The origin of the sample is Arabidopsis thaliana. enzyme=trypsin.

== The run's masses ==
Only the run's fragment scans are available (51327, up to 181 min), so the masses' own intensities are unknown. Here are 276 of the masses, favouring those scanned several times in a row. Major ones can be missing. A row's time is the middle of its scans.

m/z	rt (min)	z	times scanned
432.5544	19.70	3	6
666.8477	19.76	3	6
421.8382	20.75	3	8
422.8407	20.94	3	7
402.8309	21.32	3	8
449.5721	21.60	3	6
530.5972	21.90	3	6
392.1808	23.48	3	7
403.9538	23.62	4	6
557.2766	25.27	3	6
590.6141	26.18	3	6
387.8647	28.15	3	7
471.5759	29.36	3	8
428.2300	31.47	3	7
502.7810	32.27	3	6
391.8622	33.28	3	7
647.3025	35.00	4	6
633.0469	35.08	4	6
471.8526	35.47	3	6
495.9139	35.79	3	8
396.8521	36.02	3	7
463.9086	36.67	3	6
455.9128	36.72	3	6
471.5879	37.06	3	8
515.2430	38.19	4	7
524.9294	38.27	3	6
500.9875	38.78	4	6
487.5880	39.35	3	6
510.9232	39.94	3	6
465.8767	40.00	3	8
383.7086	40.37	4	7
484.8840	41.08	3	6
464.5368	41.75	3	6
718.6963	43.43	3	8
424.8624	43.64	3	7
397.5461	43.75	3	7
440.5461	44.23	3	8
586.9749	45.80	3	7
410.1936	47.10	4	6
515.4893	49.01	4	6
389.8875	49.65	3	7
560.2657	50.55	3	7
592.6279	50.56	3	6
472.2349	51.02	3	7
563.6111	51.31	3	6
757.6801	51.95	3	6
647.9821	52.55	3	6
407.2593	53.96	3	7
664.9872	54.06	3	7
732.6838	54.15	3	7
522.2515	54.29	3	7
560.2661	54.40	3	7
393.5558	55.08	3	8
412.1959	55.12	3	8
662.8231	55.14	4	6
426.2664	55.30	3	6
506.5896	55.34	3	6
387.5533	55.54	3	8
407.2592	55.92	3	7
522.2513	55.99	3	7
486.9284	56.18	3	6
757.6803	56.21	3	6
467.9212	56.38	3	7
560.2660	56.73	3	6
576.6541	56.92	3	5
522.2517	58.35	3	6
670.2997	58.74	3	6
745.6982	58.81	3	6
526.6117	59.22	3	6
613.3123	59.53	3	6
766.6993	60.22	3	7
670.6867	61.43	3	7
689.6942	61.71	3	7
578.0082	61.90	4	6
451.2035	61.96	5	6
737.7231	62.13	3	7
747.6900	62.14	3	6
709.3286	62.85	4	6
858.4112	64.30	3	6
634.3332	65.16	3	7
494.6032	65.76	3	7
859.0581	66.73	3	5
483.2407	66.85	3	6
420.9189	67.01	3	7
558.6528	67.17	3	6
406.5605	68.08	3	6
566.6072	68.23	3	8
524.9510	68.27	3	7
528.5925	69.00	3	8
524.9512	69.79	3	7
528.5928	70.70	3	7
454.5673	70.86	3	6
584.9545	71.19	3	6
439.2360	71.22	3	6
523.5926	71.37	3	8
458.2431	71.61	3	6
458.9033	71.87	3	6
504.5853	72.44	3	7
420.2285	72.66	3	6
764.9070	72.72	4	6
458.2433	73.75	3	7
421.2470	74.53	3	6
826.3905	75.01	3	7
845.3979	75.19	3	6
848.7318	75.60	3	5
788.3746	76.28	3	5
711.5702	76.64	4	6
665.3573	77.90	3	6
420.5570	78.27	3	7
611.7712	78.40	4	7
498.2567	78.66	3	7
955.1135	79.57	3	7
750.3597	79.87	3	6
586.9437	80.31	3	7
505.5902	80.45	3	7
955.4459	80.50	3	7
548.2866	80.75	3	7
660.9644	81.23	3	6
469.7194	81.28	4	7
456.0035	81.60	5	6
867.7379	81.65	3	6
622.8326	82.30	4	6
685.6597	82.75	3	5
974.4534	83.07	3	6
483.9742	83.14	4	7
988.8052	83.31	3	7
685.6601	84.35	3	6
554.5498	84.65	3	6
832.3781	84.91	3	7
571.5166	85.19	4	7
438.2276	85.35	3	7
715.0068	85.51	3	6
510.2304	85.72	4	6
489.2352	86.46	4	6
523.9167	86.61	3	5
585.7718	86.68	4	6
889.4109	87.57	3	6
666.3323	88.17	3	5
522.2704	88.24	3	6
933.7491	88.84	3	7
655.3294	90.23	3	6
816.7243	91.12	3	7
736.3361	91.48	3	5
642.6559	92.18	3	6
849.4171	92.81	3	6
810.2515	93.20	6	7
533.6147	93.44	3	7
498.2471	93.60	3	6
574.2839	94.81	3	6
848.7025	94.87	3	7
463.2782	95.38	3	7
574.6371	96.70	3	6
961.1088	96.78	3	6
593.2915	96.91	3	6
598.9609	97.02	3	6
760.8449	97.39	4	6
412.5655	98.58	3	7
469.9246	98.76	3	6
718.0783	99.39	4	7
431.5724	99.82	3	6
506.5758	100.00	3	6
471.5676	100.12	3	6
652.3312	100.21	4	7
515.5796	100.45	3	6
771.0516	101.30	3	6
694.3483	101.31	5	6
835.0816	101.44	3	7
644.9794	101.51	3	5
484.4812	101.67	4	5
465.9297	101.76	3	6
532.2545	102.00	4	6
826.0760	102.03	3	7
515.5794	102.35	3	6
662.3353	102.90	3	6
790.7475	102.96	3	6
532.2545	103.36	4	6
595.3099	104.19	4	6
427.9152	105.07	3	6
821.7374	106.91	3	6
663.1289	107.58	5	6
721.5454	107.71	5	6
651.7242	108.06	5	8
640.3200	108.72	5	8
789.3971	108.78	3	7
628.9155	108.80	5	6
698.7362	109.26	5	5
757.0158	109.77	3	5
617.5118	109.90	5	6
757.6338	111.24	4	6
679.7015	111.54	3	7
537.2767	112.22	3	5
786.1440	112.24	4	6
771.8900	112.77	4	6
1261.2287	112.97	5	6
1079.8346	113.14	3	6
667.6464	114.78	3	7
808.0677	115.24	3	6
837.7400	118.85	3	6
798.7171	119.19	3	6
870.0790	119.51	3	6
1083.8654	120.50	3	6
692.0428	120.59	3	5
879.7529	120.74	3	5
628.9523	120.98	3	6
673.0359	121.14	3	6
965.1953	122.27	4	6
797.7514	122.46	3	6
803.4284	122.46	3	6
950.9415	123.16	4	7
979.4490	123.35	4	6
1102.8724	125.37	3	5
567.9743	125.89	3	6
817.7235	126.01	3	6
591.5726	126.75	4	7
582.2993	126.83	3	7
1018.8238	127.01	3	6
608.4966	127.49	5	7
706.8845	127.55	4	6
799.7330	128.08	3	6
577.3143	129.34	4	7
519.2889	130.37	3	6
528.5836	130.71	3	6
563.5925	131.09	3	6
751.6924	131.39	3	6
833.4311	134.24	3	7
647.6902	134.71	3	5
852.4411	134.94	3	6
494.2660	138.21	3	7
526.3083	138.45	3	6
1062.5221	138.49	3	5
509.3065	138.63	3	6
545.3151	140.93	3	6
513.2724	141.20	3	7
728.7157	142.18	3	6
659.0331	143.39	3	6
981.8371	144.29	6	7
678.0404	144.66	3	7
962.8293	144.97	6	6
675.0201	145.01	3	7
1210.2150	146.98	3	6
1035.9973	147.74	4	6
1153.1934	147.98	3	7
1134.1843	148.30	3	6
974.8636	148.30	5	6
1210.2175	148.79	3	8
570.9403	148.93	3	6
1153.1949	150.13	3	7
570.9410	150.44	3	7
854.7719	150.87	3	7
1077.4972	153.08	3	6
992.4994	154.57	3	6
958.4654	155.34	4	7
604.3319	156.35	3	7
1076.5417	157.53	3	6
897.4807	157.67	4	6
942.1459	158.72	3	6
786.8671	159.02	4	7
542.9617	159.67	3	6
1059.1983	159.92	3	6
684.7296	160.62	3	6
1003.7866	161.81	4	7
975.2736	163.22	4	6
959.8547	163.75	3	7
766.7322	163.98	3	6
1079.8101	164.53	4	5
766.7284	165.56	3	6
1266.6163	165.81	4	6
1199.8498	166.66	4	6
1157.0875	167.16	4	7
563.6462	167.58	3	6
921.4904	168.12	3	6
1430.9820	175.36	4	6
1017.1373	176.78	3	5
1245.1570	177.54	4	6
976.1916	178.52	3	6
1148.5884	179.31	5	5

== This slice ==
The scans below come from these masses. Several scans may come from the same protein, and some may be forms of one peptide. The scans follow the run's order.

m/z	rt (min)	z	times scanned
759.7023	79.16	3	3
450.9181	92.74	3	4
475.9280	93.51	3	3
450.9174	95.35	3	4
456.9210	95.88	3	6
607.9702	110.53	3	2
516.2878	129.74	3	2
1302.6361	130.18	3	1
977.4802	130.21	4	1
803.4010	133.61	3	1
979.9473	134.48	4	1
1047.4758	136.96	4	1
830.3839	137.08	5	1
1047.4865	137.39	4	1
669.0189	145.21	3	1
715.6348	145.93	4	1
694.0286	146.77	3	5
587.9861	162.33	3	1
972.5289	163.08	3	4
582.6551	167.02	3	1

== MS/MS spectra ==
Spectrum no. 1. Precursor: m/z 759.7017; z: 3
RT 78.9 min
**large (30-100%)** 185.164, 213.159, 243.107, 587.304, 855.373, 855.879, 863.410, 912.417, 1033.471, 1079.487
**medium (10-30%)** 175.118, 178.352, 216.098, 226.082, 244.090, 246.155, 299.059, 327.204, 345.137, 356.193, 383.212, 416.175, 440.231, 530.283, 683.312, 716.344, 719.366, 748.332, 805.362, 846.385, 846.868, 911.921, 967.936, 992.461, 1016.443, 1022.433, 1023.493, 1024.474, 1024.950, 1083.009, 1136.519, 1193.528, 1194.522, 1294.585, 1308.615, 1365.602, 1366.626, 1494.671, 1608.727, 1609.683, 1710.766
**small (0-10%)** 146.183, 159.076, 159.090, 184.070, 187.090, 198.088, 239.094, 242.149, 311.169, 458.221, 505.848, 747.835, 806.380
Proposed peptide: IVNQLTNEATNSEFEFH(+57.02)AR
Match probability: 65%
Competing matches: IVNQLTNEATNSEFE(+57.02)FHAR 5%; something else 30%
Fragment annotation (best match): 175.118: y1, 185.164: a2, 198.088: int. TN-H2O, 213.159: b2, 216.098: int. TN, 226.082: int. NE-H2O, 242.149: int. QL, 243.107: int. NQ, 244.090: int. NE, 246.155: y2, 327.204: b3, 345.137: int. TNE, 356.193: int. NQL, 416.175: int. TNEA, 440.231: y3, 458.221: int. LTNE, 587.304: y4, 683.312: y11(2+), 716.344: y5, 747.835: y12(2+), 748.332: y12(2+) M+1, 846.385: y6-NH3, 846.868: y14-NH3(2+), 855.373: y14(2+), 855.879: y14(2+) M+1, 863.410: y6, 911.921: y15(2+), 912.417: y15(2+) M+1, 992.461: y7, 1024.474: y17-NH3(2+), 1079.487: y8, 1193.528: y9, 1194.522: y9 M+1, 1294.585: y10, 1365.602: y11, 1494.671: y12, 1608.727: y13

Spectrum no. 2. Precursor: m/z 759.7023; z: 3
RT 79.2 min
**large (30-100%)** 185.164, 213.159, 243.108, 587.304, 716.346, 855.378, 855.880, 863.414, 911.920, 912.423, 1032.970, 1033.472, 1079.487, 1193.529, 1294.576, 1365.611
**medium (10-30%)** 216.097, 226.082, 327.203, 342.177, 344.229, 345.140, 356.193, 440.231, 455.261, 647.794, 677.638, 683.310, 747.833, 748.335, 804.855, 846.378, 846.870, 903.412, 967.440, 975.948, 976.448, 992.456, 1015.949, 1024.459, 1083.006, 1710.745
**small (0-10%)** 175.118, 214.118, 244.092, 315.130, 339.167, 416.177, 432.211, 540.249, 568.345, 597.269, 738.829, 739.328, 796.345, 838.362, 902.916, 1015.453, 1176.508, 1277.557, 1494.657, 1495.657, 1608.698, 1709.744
Proposed peptide: IVNQLTNEATNSEFEFH(+57.02)AR
Match probability: 75%
Competing matches: something else 25%
Fragment annotation: 175.118: y1, 185.164: a2, 213.159: b2, 214.118: int. VN, 216.097: int. TN, 226.082: int. NE-H2O, 243.108: int. NQ, 244.092: int. NE, 315.130: int. NEA, 327.203: b3, 342.177: int. VNQ, 345.140: int. TNE, 356.193: int. NQL, 416.177: int. TNEA, 432.211: y6(2+), 440.231: y3, 455.261: b4, 540.249: y8(2+), 568.345: b5, 587.304: y4, 597.269: y9(2+), 647.794: y10(2+), 683.310: y11(2+), 716.346: y5, 738.829: y12-H2O(2+), 739.328: y12-H2O(2+) M+1, 747.833: y12(2+), 748.335: y12(2+) M+1, 796.345: y13-NH3(2+), 804.855: y13(2+), 846.870: y14-NH3(2+), 855.378: y14(2+), 855.880: y14(2+) M+1, 863.414: y6, 902.916: y15-H2O(2+), 903.412: y15-NH3(2+), 911.920: y15(2+), 912.423: y15(2+) M+1, 967.440: y16-NH3(2+), 975.948: y16(2+), 976.448: y16(2+) M+1, 992.456: y7, 1024.459: y17-NH3(2+), 1032.970: y17(2+), 1033.472: y17(2+) M+1, 1079.487: y8, 1176.508: y9-NH3, 1193.529: y9, 1277.557: y10-NH3, 1294.576: y10, 1365.611: y11, 1494.657: y12, 1495.657: y12 M+1, 1608.698: y13, 1709.744: y14, 1710.745: y14 M+1

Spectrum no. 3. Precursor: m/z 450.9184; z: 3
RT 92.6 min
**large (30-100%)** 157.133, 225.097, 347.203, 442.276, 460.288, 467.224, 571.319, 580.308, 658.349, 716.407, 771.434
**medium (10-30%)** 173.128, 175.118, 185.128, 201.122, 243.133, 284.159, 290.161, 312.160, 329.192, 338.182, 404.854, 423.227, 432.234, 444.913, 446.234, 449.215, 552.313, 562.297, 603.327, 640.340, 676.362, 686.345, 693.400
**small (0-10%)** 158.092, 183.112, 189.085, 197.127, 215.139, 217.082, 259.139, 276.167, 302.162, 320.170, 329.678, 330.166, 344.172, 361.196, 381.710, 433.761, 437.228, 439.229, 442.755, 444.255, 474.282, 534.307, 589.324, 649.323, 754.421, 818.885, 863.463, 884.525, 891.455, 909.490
Proposed peptide: HSLEILS(-18.01)ELATR
Match probability: 70%
Competing matches: HSLEILSE(-18.01)LATR 20%
Fragment annotation (best match): 157.133: int. LA-CO, 158.092: y1-NH3, 173.128: int. SL-CO, 175.118: y1, 183.112: int. LS(-18.01), 185.128: int. LA, 201.122: int. SL, 215.139: int. LE-CO, 225.097: b2, 243.133: int. LE, 259.139: y2-NH3, 276.167: y2, 320.170: b3-H2O, 329.192: y3-H2O, 329.678: y6(2+), 330.166: int. SLE, 338.182: b3, 347.203: y3, 381.710: b7(2+), 433.761: y8-H2O(2+), 437.228: b8-H2O(2+), 439.229: a4, 442.276: y4-H2O, 444.913: parent-H2O(3+), 446.234: b8(2+), 449.215: b4-H2O, 460.288: y4, 467.224: b4, 552.313: a5, 562.297: b5-H2O, 571.319: y5-H2O, 580.308: b5, 589.324: y5, 640.340: y6-H2O, 658.349: y6, 771.434: y7, 863.463: a8, 884.525: y8, 891.455: b8

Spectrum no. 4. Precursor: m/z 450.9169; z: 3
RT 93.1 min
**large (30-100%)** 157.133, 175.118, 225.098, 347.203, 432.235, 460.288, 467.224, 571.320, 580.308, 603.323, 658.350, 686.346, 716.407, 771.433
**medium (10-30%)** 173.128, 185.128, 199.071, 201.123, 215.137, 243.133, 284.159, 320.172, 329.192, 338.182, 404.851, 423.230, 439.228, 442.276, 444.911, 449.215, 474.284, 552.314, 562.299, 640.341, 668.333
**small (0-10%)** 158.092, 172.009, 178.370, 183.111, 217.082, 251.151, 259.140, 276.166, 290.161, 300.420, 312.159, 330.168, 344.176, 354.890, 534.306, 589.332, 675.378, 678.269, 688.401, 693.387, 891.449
Proposed peptide: HSLEILSE(-18.01)LATR
Match probability: 50%
Competing matches: HSLEILS(-18.01)ELATR 35%
Fragment annotation (best match): 157.133: int. LA-CO, 158.092: y1-NH3, 173.128: int. SL-CO, 175.118: y1, 183.111: int. SL-H2O, 185.128: int. LA, 199.071: int. SE(-18.01), 201.123: int. SL, 215.137: int. LE-CO, 225.098: b2, 243.133: int. LE, 259.140: y2-NH3, 276.166: y2, 320.172: b3-H2O, 329.192: y3-H2O, 338.182: b3, 347.203: y3, 439.228: a4, 442.276: y4-H2O, 444.911: parent-H2O(3+), 449.215: b4-H2O, 460.288: y4, 467.224: b4, 552.314: a5, 562.299: b5-H2O, 571.320: y5, 580.308: b5, 640.341: y6-H2O, 658.350: y6, 675.378: b6-H2O, 693.387: b6, 771.433: y7, 891.449: b8

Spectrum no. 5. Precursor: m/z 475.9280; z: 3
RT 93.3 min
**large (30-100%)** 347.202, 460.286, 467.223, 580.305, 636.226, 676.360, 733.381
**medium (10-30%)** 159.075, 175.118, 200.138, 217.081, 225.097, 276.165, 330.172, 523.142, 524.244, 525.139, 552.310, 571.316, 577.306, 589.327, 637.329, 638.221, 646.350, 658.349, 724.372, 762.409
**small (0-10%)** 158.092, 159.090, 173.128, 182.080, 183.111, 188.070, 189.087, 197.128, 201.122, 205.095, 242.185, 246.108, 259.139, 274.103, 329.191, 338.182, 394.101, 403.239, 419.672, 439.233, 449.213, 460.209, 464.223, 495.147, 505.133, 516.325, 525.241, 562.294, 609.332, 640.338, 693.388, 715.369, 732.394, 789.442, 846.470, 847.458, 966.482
Proposed peptide: HSLEILSE(+57.02)LATR
Match probability: 70%
Competing matches: something else 30%
Fragment annotation: 158.092: y1-NH3, 173.128: int. SL-CO, 175.118: y1, 183.111: int. SL-H2O, 201.122: int. SL, 225.097: b2, 246.108: int. SE(+57.02)-CO, 259.139: y2-NH3, 274.103: int. SE(+57.02), 276.165: y2, 329.191: y3-H2O, 330.172: y3-NH3, 338.182: b3, 347.202: y3, 449.213: b4-H2O, 460.286: y4, 467.223: b4, 552.310: a5, 562.294: b5-H2O, 580.305: b5, 646.350: y5, 693.388: b6, 715.369: y6-H2O, 733.381: y6, 762.409: b7-H2O, 846.470: y7, 966.482: b8

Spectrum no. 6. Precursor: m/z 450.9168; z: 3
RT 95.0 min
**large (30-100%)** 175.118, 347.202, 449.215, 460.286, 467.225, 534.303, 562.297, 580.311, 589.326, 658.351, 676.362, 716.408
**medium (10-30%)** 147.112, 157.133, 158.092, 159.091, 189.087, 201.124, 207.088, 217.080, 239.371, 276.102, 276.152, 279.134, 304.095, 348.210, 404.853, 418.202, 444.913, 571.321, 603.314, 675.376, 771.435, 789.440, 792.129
Proposed peptide: HS(-18.01)LEILSELATR
Match probability: 50%
Competing matches: HSLEILS(-18.01)ELATR 20%; HSLE(-18.01)ILSELATR 10%; something else 20%
Fragment annotation (best match): 158.092: y1-NH3, 175.118: y1, 189.087: int. SE-CO, 201.124: int. LS, 207.088: b2, 217.080: int. SE, 347.202: y3, 444.913: parent-H2O(3+), 449.215: b4, 460.286: y4, 534.303: a5, 562.297: b5, 571.321: y5-H2O, 589.326: y5, 658.351: y6-H2O, 675.376: b6, 676.362: y6, 771.435: y7-H2O, 789.440: y7

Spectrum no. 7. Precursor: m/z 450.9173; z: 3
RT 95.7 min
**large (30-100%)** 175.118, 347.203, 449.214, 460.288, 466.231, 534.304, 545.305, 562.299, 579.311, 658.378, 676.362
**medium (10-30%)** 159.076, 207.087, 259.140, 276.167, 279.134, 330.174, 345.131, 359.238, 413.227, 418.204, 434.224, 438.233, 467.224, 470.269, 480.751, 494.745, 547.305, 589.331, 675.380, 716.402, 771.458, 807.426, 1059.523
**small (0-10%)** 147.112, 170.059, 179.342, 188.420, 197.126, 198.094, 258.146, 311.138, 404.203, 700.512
Proposed peptide: HS(-18.01)LEILSELATR
Match probability: 65%
Competing matches: HSLE(-18.01)ILSELATR 20%; something else 15%
Fragment annotation (best match): 175.118: y1, 207.087: b2, 259.140: y2-NH3, 276.167: y2, 330.174: y3-NH3, 347.203: y3, 449.214: b4, 460.288: y4, 534.304: a5, 562.299: b5, 589.331: y5, 675.380: b6, 676.362: y6

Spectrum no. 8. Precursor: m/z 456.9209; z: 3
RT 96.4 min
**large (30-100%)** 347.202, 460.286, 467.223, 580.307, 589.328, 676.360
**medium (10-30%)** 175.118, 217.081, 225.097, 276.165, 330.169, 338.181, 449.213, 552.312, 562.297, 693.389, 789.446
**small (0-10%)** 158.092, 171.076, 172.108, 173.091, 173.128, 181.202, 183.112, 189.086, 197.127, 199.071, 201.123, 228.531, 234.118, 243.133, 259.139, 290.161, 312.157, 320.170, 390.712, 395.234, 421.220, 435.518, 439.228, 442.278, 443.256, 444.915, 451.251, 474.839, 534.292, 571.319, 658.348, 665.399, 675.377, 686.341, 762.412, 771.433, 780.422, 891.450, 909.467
Proposed peptide: HSLEILSELATR
Match probability: 99%
Competing matches: none close
Fragment annotation: 158.092: y1-NH3, 173.091: int. AT, 173.128: int. SL-CO, 175.118: y1, 183.112: int. SL-H2O, 189.086: int. SE-CO, 199.071: int. SE-H2O, 201.123: int. SL, 217.081: int. SE, 225.097: b2, 234.118: b4(2+), 243.133: int. LE, 259.139: y2-NH3, 276.165: y2, 320.170: b3-H2O, 330.169: y6-NH3(2+), 338.181: b3, 347.202: y3, 390.712: b7(2+), 439.228: a4, 442.278: y4-H2O, 443.256: y4-NH3, 449.213: b4-H2O, 460.286: y4, 467.223: b4, 552.312: a5, 562.297: b5-H2O, 571.319: y5-H2O, 580.307: b5, 589.328: y5, 658.348: y6-H2O, 665.399: a6, 675.377: b6-H2O, 676.360: y6, 693.389: b6, 762.412: b7-H2O, 771.433: y7-H2O, 780.422: b7, 789.446: y7, 891.450: b8-H2O, 909.467: b8

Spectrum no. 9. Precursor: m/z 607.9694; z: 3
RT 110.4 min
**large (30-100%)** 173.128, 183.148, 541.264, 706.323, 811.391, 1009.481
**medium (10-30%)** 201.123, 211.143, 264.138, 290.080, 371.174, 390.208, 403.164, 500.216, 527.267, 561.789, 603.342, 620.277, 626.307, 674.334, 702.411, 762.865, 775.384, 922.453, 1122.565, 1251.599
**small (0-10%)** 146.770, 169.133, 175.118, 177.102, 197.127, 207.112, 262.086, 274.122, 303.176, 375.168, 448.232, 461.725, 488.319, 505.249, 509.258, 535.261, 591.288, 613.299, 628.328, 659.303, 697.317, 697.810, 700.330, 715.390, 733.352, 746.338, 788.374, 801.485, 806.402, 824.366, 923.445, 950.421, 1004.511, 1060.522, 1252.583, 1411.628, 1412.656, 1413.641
Proposed peptide: SIPIC(+57.02)EISFTFHSAGR
Match probability: 99%
Competing matches: none close
Fragment annotation: 173.128: a2, 175.118: y1, 183.148: int. IP-CO, 201.123: b2, 211.143: int. IP, 262.086: int. C(+57.02)E-CO, 264.138: y5(2+), 274.122: int. IC(+57.02), 290.080: int. C(+57.02)E, 303.176: y3, 371.174: int. PIC(+57.02), 390.208: y4, 403.164: int. IC(+57.02)E, 461.725: y8(2+), 500.216: int. PIC(+57.02)E, 505.249: y9(2+), 509.258: y5-H2O, 527.267: y5, 541.264: y14(3+), 561.789: y10(2+), 613.299: int. PIC(+57.02)EI, 626.307: y11(2+), 674.334: y6, 697.317: y12-H2O(2+), 697.810: y12-NH3(2+), 700.330: b6, 706.323: y12(2+), 762.865: y13(2+), 775.384: y7, 811.391: y14(2+), 922.453: y8, 1009.481: y9, 1122.565: y10, 1251.599: y11, 1411.628: y12

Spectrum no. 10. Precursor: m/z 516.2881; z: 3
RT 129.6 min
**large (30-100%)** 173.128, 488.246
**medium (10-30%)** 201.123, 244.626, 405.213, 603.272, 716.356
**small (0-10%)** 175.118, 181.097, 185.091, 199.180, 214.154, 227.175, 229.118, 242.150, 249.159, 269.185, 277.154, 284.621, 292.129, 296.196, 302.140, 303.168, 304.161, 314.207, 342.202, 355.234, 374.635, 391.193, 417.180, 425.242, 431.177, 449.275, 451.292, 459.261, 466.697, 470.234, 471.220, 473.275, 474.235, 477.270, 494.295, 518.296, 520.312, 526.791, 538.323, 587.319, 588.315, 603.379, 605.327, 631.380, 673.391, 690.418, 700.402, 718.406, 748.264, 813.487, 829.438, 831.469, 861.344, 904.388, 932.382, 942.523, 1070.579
Proposed peptide: SILYQLLLDPSER
Match probability: 99%
Competing matches: none close
Fragment annotation: 173.128: a2, 175.118: y1, 185.091: int. PS, 199.180: int. IL-CO, 201.123: b2, 214.154: int. QL-CO, 227.175: int. IL, 229.118: int. LD, 242.150: int. QL, 244.626: y4(2+), 249.159: int. LY-CO, 277.154: int. LY, 292.129: int. YQ, 296.196: b3-H2O, 302.140: y5(2+), 304.161: y2, 314.207: b3, 342.202: int. LLD, 355.234: int. QLL, 391.193: y3, 405.213: int. LYQ, 449.275: a4, 459.261: b4-H2O, 470.234: y4-H2O, 471.220: y4-NH3, 477.270: b4, 488.246: y4, 518.296: int. ILYQ, 526.791: y9-H2O(2+), 587.319: b5-H2O, 603.272: y5, 605.327: b5, 690.418: a6, 700.402: b6-H2O, 716.356: y6, 718.406: b6, 813.487: b7-H2O, 829.438: y7, 942.523: y8, 1070.579: y9

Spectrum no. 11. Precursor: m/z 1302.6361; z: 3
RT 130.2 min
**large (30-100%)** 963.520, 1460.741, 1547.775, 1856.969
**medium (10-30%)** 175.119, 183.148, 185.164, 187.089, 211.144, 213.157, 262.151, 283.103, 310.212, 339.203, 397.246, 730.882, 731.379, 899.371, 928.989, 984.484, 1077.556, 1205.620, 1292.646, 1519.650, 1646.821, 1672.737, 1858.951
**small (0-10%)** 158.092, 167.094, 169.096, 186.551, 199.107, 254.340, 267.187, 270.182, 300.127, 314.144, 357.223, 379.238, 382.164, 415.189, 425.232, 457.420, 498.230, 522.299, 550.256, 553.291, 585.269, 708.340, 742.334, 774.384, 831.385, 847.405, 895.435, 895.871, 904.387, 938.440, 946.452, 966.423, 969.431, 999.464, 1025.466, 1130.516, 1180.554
Proposed peptide: VIGEDAYSTEHETSSNSLQPLVSPASGANPGSSLSFLR at M+1
Match probability: 85%
Competing matches: something else 15%
Fragment annotation: 158.092: y1-NH3, 169.096: int. PA, 175.119: y1, 183.148: int. PL-CO, 185.164: a2, 211.144: int. PL, 213.157: b2, 270.182: b3, 310.212: int. PLV, 339.203: int. LQP, 425.232: y8-NH3(2+), 498.230: int. PASGAN, 522.299: y4, 730.882: y15(2+), 731.379: y15(2+) M+1, 774.384: y16(2+), 895.871: b17-NH3(2+), 904.387: b17(2+), 928.989: y19(2+), 963.520: y9, 1077.556: y10, 1205.620: y12, 1292.646: y13, 1460.741: y15, 1519.650: b14, 1547.775: y16, 1646.821: y17, 1856.969: y19

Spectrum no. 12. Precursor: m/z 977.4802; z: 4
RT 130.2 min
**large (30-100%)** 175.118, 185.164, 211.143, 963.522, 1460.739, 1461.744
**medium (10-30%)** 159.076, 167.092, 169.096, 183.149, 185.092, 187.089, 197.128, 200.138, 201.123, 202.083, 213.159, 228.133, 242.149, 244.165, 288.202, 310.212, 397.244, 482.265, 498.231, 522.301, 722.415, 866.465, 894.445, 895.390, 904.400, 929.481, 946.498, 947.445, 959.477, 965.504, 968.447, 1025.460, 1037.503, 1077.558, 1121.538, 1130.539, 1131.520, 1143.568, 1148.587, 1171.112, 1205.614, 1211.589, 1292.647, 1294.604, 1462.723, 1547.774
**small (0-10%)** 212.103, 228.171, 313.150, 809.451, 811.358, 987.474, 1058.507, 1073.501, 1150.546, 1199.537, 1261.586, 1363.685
Proposed peptide: VIGEDAYSTEHETSSNSLQPLVSPASGANPGSSLSFLR at M+2
Match probability: 85%
Competing matches: something else 15%
Fragment annotation: 159.076: int. AS, 169.096: int. PA, 175.118: y1, 183.149: int. PL-CO, 185.092: int. SP, 185.164: a2, 201.123: int. SL, 202.083: int. SN, 211.143: int. PL, 212.103: int. NP, 213.159: b2, 242.149: int. LQ, 288.202: y2, 310.212: int. PLV, 313.150: int. PASG, 397.244: int. PLVS, 482.265: y9(2+), 498.231: int. PASGAN, 522.301: y4, 722.415: y6, 809.451: y7, 866.465: y8, 895.390: b17-H2O(2+), 946.498: y9-NH3, 963.522: y9, 1077.558: y10, 1148.587: y11, 1205.614: y12, 1292.647: y13, 1363.685: y14, 1460.739: y15, 1461.744: y15 M+1, 1547.774: y16

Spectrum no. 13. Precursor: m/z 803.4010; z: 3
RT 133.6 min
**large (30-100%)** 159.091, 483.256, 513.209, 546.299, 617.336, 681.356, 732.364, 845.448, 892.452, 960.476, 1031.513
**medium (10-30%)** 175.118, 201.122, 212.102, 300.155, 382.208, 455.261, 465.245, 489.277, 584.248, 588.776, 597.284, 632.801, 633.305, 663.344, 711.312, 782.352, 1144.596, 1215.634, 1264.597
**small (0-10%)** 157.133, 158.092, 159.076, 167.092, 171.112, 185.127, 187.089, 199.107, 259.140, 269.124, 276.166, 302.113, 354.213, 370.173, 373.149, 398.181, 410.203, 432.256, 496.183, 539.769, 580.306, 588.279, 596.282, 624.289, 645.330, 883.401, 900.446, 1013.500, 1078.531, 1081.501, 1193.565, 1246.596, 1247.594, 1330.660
Proposed peptide: TPGGGIPTPNWDALADIDAGGGVTR
Match probability: 95%
Competing matches: none close
Fragment annotation: 157.133: int. AL-CO, 158.092: y1-NH3, 159.091: imm(W), 171.112: a2, 175.118: y1, 185.127: int. AL, 199.107: b2, 201.122: int. VT, 212.102: int. PN, 259.140: y2-NH3, 269.124: int. PGGG, 276.166: y2, 300.155: int. DAL, 302.113: int. WD, 370.173: b5, 373.149: int. WDA, 382.208: int. PGGGI, 398.181: int. PNW, 410.203: int. PTPN, 432.256: y4, 455.261: a6, 465.245: b6-H2O, 483.256: b6, 489.277: y5, 513.209: int. PNWD, 546.299: y6, 580.306: b7, 584.248: int. PNWDA, 596.282: int. PTPNW, 617.336: y7, 663.344: b8-H2O, 681.356: b8, 711.312: int. PTPNWD, 732.364: y8, 845.448: y9, 892.452: b10, 960.476: y10, 1013.500: y11-H2O, 1031.513: y11, 1078.531: b11, 1144.596: y12, 1193.565: b12, 1215.634: y13, 1246.596: b13-H2O, 1247.594: b13-H2O M+1, 1264.597: b13, 1330.660: y14

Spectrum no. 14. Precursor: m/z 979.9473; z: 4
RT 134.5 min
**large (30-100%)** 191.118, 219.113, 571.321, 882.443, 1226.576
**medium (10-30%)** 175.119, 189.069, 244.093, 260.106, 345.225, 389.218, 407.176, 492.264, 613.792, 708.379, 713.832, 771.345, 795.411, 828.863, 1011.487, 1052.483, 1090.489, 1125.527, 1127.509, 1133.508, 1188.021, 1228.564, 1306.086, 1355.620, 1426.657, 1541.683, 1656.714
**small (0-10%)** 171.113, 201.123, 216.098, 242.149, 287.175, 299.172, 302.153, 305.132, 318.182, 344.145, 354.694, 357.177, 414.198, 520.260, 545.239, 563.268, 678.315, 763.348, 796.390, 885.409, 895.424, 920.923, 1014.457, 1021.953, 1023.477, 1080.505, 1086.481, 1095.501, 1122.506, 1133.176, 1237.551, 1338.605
Proposed peptide: FAMGLQDIDESVHVNAFSDALDDAETNESSHPEGIR
Match probability: 99%
Competing matches: none close
Fragment annotation: 171.113: int. GL, 175.119: y1, 189.069: int. MG, 191.118: a2, 216.098: int. TN, 219.113: b2, 242.149: int. LQ, 244.093: int. QD, 260.106: int. AMG, 299.172: int. GLQ, 302.153: int. MGL, 344.145: int. DID, 345.225: y3, 354.694: y6(2+), 357.177: int. LQD, 407.176: b4, 414.198: int. GLQD, 492.264: a5, 520.260: b5, 563.268: y10(2+), 571.321: y5, 613.792: y11(2+), 678.315: y12(2+), 708.379: y6, 713.832: y13(2+), 763.348: b7, 771.345: y14(2+), 795.411: y7, 828.863: y15(2+), 882.443: y8, 885.409: y16(2+), 920.923: y17(2+), 1011.487: y9, 1014.457: y28(3+), 1021.953: y19(2+), 1086.481: y20-H2O(2+), 1090.489: y30(3+), 1125.527: y10, 1133.176: y31(3+), 1133.508: y31(3+) M+1, 1188.021: y22(2+), 1226.576: y11, 1228.564: y23-H2O(2+), 1237.551: y23(2+), 1306.086: y24(2+), 1338.605: y12-NH3, 1355.620: y12, 1426.657: y13, 1541.683: y14, 1656.714: y15

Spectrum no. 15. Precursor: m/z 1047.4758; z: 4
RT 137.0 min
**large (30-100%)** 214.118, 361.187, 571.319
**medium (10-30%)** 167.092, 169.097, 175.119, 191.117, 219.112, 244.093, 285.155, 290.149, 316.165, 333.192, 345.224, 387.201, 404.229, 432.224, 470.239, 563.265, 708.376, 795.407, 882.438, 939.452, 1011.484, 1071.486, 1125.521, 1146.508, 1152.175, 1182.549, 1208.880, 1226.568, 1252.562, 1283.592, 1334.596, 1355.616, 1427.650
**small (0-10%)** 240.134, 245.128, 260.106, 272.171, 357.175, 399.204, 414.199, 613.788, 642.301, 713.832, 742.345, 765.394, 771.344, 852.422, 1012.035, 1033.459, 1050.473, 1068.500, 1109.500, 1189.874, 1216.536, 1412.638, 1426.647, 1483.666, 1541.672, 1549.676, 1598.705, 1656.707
Proposed peptide: AAAFAMGLQDIDESVHVNAFSD(+57.02)ALDDAETNESSHPEGIR
Match probability: 40%
Competing matches: AAAFAMGLQDIDESVH(+57.02)VNAFSDALDDAETNESSHPEGIR 20%; something else 40%
Fragment annotation (best match): 175.119: y1, 191.117: int. AF-CO, 214.118: b3, 219.112: int. AF, 244.093: int. QD, 260.106: int. AMG, 285.155: int. VNA, 290.149: int. AAF, 333.192: a4, 345.224: y3, 357.175: int. LQD, 361.187: b4, 404.229: a5, 414.199: int. GLQD, 432.224: b5, 563.265: b6, 571.319: y5, 613.788: y11(2+), 708.376: y6, 713.832: y13(2+), 771.344: y14(2+), 795.407: y7, 882.438: y8, 1011.484: y9, 1033.459: y28(3+), 1109.500: y30(3+), 1125.521: y10, 1152.175: y31(3+), 1189.874: y32(3+), 1208.880: y33(3+), 1216.536: y22(2+), 1226.568: y11, 1252.562: y34(3+), 1334.596: y24(2+), 1355.616: y12, 1426.647: y13, 1427.650: y26(2+), 1483.666: y27-NH3(2+), 1541.672: y14, 1549.676: y28(2+), 1656.707: y15

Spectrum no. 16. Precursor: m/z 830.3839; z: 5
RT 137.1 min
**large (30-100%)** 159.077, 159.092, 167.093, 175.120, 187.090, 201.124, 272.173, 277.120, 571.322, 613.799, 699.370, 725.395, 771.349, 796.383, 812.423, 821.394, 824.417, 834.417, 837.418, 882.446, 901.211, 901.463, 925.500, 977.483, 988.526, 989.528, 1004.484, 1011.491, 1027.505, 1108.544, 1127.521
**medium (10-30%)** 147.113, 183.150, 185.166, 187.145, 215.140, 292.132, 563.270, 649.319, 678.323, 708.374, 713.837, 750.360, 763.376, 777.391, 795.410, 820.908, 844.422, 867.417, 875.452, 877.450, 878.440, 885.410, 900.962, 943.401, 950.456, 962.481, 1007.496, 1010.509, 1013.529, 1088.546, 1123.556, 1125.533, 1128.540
Proposed peptide: AAAFAM(+15.99)GLQDIDESVHVNAFSDALDDAETNESSHPEGIR at M+2
Match probability: 85%
Competing matches: something else 15%
Fragment annotation: 175.120: y1, 563.270: y10(2+), 571.322: y5, 613.799: y11(2+), 678.323: y12(2+), 713.837: y13(2+), 771.349: y14(2+), 795.410: y7, 882.446: y8, 885.410: y16(2+), 1011.491: y9, 1125.533: y10

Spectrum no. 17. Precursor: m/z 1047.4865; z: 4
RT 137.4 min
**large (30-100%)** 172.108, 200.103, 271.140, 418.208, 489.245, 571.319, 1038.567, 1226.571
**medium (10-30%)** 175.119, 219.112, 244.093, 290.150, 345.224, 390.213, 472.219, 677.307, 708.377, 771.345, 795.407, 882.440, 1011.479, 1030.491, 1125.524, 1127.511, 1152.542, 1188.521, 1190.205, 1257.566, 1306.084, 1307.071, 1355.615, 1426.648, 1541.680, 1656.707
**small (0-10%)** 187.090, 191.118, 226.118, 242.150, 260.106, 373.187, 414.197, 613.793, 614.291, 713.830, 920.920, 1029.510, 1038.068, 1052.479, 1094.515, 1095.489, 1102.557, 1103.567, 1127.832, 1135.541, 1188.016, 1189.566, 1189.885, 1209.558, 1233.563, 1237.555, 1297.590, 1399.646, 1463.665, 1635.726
Proposed peptide: (+57.02)-AAAFAMGLQDIDESVHVNAFSDALDDAETNESSHPEGIR
Match probability: 40%
Competing matches: something else 60%
Fragment annotation: 172.108: a2, 175.119: y1, 191.118: int. AF-CO, 200.103: b2, 219.112: int. AF, 242.150: int. LQ, 244.093: int. QD, 260.106: int. AMG, 271.140: b3, 290.150: int. AAF, 345.224: y3, 373.187: int. AMGL, 390.213: a4, 414.197: int. GLQD, 418.208: b4, 489.245: b5, 571.319: y5, 613.793: y11(2+), 614.291: y11(2+) M+1, 677.307: b7, 708.377: y6, 713.830: y13(2+), 771.345: y14(2+), 795.407: y7, 882.440: y8, 920.920: y17(2+), 1011.479: y9, 1095.489: y20(2+), 1125.524: y10, 1188.016: y22(2+), 1188.521: y22(2+) M+1, 1189.885: y33(3+), 1209.558: b23(2+), 1226.571: y11, 1233.563: y34(3+), 1237.555: y23(2+), 1306.084: y24(2+), 1355.615: y12, 1426.648: y13, 1463.665: y27(2+), 1541.680: y14, 1656.707: y15

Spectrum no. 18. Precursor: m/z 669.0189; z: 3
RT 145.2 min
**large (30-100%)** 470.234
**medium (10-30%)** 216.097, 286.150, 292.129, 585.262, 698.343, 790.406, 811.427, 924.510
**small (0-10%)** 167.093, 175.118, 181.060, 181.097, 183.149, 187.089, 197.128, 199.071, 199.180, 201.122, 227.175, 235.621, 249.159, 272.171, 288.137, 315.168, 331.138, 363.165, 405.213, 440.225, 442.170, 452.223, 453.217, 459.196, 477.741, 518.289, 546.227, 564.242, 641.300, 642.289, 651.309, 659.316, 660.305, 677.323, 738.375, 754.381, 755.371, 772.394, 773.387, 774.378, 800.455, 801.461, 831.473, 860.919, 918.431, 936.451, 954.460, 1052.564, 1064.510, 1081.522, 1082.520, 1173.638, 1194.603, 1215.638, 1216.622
Proposed peptide: SQFNSILYQLLLDPSE(-18.01)R
Match probability: 60%
Competing matches: SQFNSILYQLLLDPS(-18.01)ER 30%
Fragment annotation (best match): 175.118: y1, 199.071: b2-NH3, 199.180: int. IL-CO, 201.122: int. SI, 216.097: b2, 227.175: int. IL, 235.621: y4(2+), 286.150: y2, 292.129: int. YQ, 315.168: int. NSI, 363.165: b3, 405.213: int. LYQ, 452.223: y4-H2O, 459.196: b4-H2O, 470.234: y4, 546.227: b5-H2O, 564.242: b5, 585.262: y5, 659.316: b6-H2O, 677.323: b6, 698.343: y6, 772.394: b7-H2O, 773.387: b7-NH3, 790.406: b7, 811.427: y7, 924.510: y8, 936.451: b8-NH3, 1052.564: y9, 1064.510: b9-NH3, 1081.522: b9, 1082.520: b9 M+1, 1194.603: b10, 1215.638: y10

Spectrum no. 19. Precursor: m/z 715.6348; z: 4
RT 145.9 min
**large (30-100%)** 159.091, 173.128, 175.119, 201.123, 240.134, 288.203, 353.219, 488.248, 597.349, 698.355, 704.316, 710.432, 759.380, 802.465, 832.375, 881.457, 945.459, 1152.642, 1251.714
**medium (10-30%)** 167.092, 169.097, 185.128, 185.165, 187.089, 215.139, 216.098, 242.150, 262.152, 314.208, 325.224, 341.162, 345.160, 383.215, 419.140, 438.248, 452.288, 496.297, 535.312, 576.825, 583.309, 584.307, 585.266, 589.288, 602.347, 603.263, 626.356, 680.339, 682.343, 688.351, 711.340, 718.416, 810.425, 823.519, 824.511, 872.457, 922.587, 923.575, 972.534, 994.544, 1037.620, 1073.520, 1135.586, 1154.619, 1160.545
Proposed peptide: SIIASELSDPGWPAALVN(+0.98)DVLLTLHAR
Match probability: 98%
Competing matches: none close
Fragment annotation: 159.091: imm(W), 169.097: int. PA, 173.128: a2, 175.119: y1, 185.128: int. IA, 201.123: b2, 215.139: int. LT, 240.134: int. PAA, 314.208: b3, 341.162: int. PGW, 353.219: int. PAAL, 383.215: y3, 452.288: int. PAALV, 496.297: y4, 535.312: y15(3+), 576.825: y10(2+), 583.309: b6-H2O, 597.349: y5, 626.356: y11(2+), 710.432: y6, 718.416: y13(2+), 802.465: y15(2+), 823.519: y7, 922.587: y8, 972.534: y18(2+), 1037.620: y9, 1152.642: y10, 1251.714: y11

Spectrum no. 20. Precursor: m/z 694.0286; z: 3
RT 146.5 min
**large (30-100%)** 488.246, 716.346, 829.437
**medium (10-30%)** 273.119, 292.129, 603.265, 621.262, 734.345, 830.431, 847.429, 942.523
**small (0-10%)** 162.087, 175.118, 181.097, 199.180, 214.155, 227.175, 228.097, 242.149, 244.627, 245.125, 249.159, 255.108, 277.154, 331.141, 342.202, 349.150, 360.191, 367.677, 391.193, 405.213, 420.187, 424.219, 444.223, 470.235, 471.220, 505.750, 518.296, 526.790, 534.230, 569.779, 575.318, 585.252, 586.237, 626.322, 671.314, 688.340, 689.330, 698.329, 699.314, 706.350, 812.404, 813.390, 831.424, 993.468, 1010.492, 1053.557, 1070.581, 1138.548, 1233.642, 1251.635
Against scan 10, this peptide measures about 533.22 Da heavier. The peaks in common include that scan's y1, y3, y4, y4(2+), y7, y8 and y9. Moved by the same mass: that scan's b2 to 734.345 (b6 here), b3 to 847.429 (b7 here), b4 to 1010.492 (b8 here), b5 to 1138.548 (b9 here), b6 to 1251.635 (b10 here).
Proposed peptide: (+57.02)-SQFNSILYQLLLDPSER
Match probability: 70%
Competing matches: something else 30%
Fragment annotation: 175.118: y1, 199.180: int. IL-CO, 214.155: int. QL-CO, 227.175: int. IL, 242.149: int. QL, 244.627: y4(2+), 245.125: a2, 249.159: int. LY-CO, 255.108: b2-H2O, 273.119: b2, 277.154: int. LY, 292.129: int. YQ, 331.141: int. FNS-H2O, 342.202: int. LLD, 349.150: int. FNS, 391.193: y3, 405.213: int. LYQ, 420.187: b3, 470.235: y4-H2O, 471.220: y4-NH3, 488.246: y4, 518.296: int. ILYQ, 526.790: y9-H2O(2+), 534.230: b4, 621.262: b5, 706.350: a6, 734.345: b6, 829.437: y7, 847.429: b7, 942.523: y8, 993.468: b8-NH3, 1010.492: b8, 1053.557: y9-NH3, 1070.581: y9, 1138.548: b9, 1233.642: y10, 1251.635: b10

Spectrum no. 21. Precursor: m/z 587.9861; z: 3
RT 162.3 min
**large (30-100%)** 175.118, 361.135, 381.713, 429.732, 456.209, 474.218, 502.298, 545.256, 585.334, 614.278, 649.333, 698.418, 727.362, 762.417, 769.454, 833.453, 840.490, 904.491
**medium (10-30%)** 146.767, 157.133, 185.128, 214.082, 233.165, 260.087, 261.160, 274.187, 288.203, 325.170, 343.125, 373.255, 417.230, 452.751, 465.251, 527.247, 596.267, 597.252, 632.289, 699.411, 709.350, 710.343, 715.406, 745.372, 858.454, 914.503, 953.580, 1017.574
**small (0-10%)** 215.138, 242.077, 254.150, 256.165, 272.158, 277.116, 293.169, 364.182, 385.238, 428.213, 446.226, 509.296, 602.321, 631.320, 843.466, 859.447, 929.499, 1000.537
Proposed peptide: (+57.02)-SDTIASLLAALM(+15.99)EVVR
Match probability: 40%
Competing matches: SD(+57.02)TIASLLAALM(+15.99)EVVR 25%; something else 35%
Fragment annotation (best match): 157.133: int. IA-CO, 175.118: y1, 185.128: int. IA, 215.138: int. TI, 242.077: b2-H2O, 254.150: int. IAS-H2O, 256.165: int. LAA, 260.087: b2, 272.158: int. IAS, 274.187: y2, 293.169: y5-CH4SO(2+), 325.170: y5(2+), 343.125: b3-H2O, 361.135: b3, 373.255: y3, 381.713: y6(2+), 417.230: y7(2+), 446.226: a4, 452.751: y8(2+), 456.209: b4-H2O, 474.218: b4, 502.298: y4, 509.296: y9(2+), 527.247: b5-H2O, 545.256: b5, 585.334: y5-CH4SO, 614.278: b6-H2O, 631.320: y5-H2O, 632.289: b6, 649.333: y5, 698.418: y6-CH4SO, 727.362: b7-H2O, 745.372: b7, 762.417: y6, 769.454: y7-CH4SO, 833.453: y7, 840.490: y8-CH4SO, 858.454: b8, 904.491: y8, 929.499: b9, 953.580: y9-CH4SO, 1000.537: b10, 1017.574: y9

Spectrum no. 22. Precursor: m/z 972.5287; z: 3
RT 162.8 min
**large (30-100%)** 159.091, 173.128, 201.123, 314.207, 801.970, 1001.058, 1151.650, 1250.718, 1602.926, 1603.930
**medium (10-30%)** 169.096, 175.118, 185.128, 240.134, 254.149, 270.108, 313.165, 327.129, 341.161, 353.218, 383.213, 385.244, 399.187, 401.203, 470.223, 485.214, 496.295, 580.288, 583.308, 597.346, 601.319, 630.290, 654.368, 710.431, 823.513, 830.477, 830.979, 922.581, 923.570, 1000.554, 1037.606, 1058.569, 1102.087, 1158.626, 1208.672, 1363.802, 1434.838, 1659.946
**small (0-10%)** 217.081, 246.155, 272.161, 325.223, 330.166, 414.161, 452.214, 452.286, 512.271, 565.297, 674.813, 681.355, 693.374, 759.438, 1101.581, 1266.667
Proposed peptide: not identified

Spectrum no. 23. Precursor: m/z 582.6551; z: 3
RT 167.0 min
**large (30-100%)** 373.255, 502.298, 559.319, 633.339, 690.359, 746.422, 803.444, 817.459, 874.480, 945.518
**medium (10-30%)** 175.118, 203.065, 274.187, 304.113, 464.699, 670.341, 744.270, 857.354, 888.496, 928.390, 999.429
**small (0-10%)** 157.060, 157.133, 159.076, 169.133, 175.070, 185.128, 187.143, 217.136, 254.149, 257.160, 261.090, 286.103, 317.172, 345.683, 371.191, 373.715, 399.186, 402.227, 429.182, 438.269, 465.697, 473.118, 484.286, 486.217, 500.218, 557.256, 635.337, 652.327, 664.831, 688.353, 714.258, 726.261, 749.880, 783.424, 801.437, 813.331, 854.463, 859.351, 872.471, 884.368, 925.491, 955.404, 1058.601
Proposed peptide: SDTIASLLAALM(+57.02)EVVR
Match probability: 55%
Competing matches: SDTIASLLAALME(+57.02)VVR 15%; something else 30%
Fragment annotation (best match): 157.133: int. IA-CO, 159.076: int. AS, 175.070: a2, 175.118: y1, 185.128: int. IA, 203.065: b2, 257.160: y2-NH3, 274.187: y2, 286.103: b3-H2O, 304.113: b3, 345.683: y5(2+), 373.255: y3, 399.186: b4-H2O, 402.227: y6(2+), 484.286: y4-H2O, 502.298: y4, 557.256: b6-H2O, 670.341: b7-H2O, 688.353: b7, 690.359: y5, 783.424: b8-H2O, 801.437: b8, 803.444: y6, 854.463: b9-H2O, 872.471: b9, 874.480: y7, 925.491: b10-H2O, 945.518: y8, 1058.601: y9

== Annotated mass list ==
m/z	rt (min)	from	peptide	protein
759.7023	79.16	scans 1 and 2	IVNQLTNEATNSEFEFH(+57.02)AR (uncertain)	SH3 domain-containing protein (A0A178VS05), if the peptide is right
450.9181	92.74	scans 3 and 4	HSLEILS(-18.01)ELATR (site uncertain)	SH3 domain-containing protein (A0A178VS05)
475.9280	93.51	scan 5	HSLEILSE(+57.02)LATR (uncertain)	SH3 domain-containing protein (A0A178VS05), if the peptide is right
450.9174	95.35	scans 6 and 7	HS(-18.01)LEILSELATR (site uncertain)	SH3 domain-containing protein (A0A178VS05)
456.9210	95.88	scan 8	HSLEILSELATR	SH3 domain-containing protein (A0A178VS05)
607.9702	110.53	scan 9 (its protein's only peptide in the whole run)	SIPIC(+57.02)EISFTFHSAGR	LEA14 (rests on one peptide)
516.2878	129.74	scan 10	SILYQLLLDPSER	SH3 domain-containing protein (A0A178VS05)
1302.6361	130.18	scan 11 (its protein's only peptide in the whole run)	VIGEDAYSTEHETSSNSLQPLVSPASGANPGSSLSFLR at M+1	ATG18D (rests on one peptide)
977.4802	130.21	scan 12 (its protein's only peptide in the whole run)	VIGEDAYSTEHETSSNSLQPLVSPASGANPGSSLSFLR at M+2	ATG18D (rests on one peptide)
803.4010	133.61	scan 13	TPGGGIPTPNWDALADIDAGGGVTR	SH3 domain-containing protein (A0A178VS05)
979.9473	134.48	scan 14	FAMGLQDIDESVHVNAFSDALDDAETNESSHPEGIR	SH3 domain-containing protein (A0A178VS05)
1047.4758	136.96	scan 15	AAAFAMGLQDIDESVHVNAFSD(+57.02)ALDDAETNESSHPEGIR (only a guess)	SH3 domain-containing protein (A0A178VS05), if the peptide is right
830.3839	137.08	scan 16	AAAFAM(+15.99)GLQDIDESVHVNAFSDALDDAETNESSHPEGIR at M+2	SH3 domain-containing protein (A0A178VS05)
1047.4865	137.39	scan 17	(+57.02)-AAAFAMGLQDIDESVHVNAFSDALDDAETNESSHPEGIR (only a guess)	SH3 domain-containing protein (A0A178VS05), if the peptide is right
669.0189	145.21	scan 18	SQFNSILYQLLLDPSE(-18.01)R (site uncertain)	SH3 domain-containing protein (A0A178VS05)
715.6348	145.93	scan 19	SIIASELSDPGWPAALVN(+0.98)DVLLTLHAR	SH3 domain-containing protein (A0A178VS05)
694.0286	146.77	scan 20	(+57.02)-SQFNSILYQLLLDPSER (uncertain)	SH3 domain-containing protein (A0A178VS05), if the peptide is right
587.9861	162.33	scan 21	(+57.02)-SDTIASLLAALM(+15.99)EVVR (only a guess)	SH3 domain-containing protein (A0A178VS05), if the peptide is right
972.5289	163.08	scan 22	unknown	-
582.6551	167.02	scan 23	SDTIASLLAALM(+57.02)EVVR (uncertain)	SH3 domain-containing protein (A0A178VS05), if the peptide is right

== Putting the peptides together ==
- Scans 3, 4, 7, 8, 10, 13, 14, 16, 18 and 19: 7 peptides of SH3 domain-containing protein (AXX17_At2g06100, A0A178VS05). These scans cover residues 178-202, 325-336, 391-407, 499-537 and 597-623 of its 1196 residues. Scans 1, 2, 5, 6, 15, 17, 20, 21 and 23 may belong here too.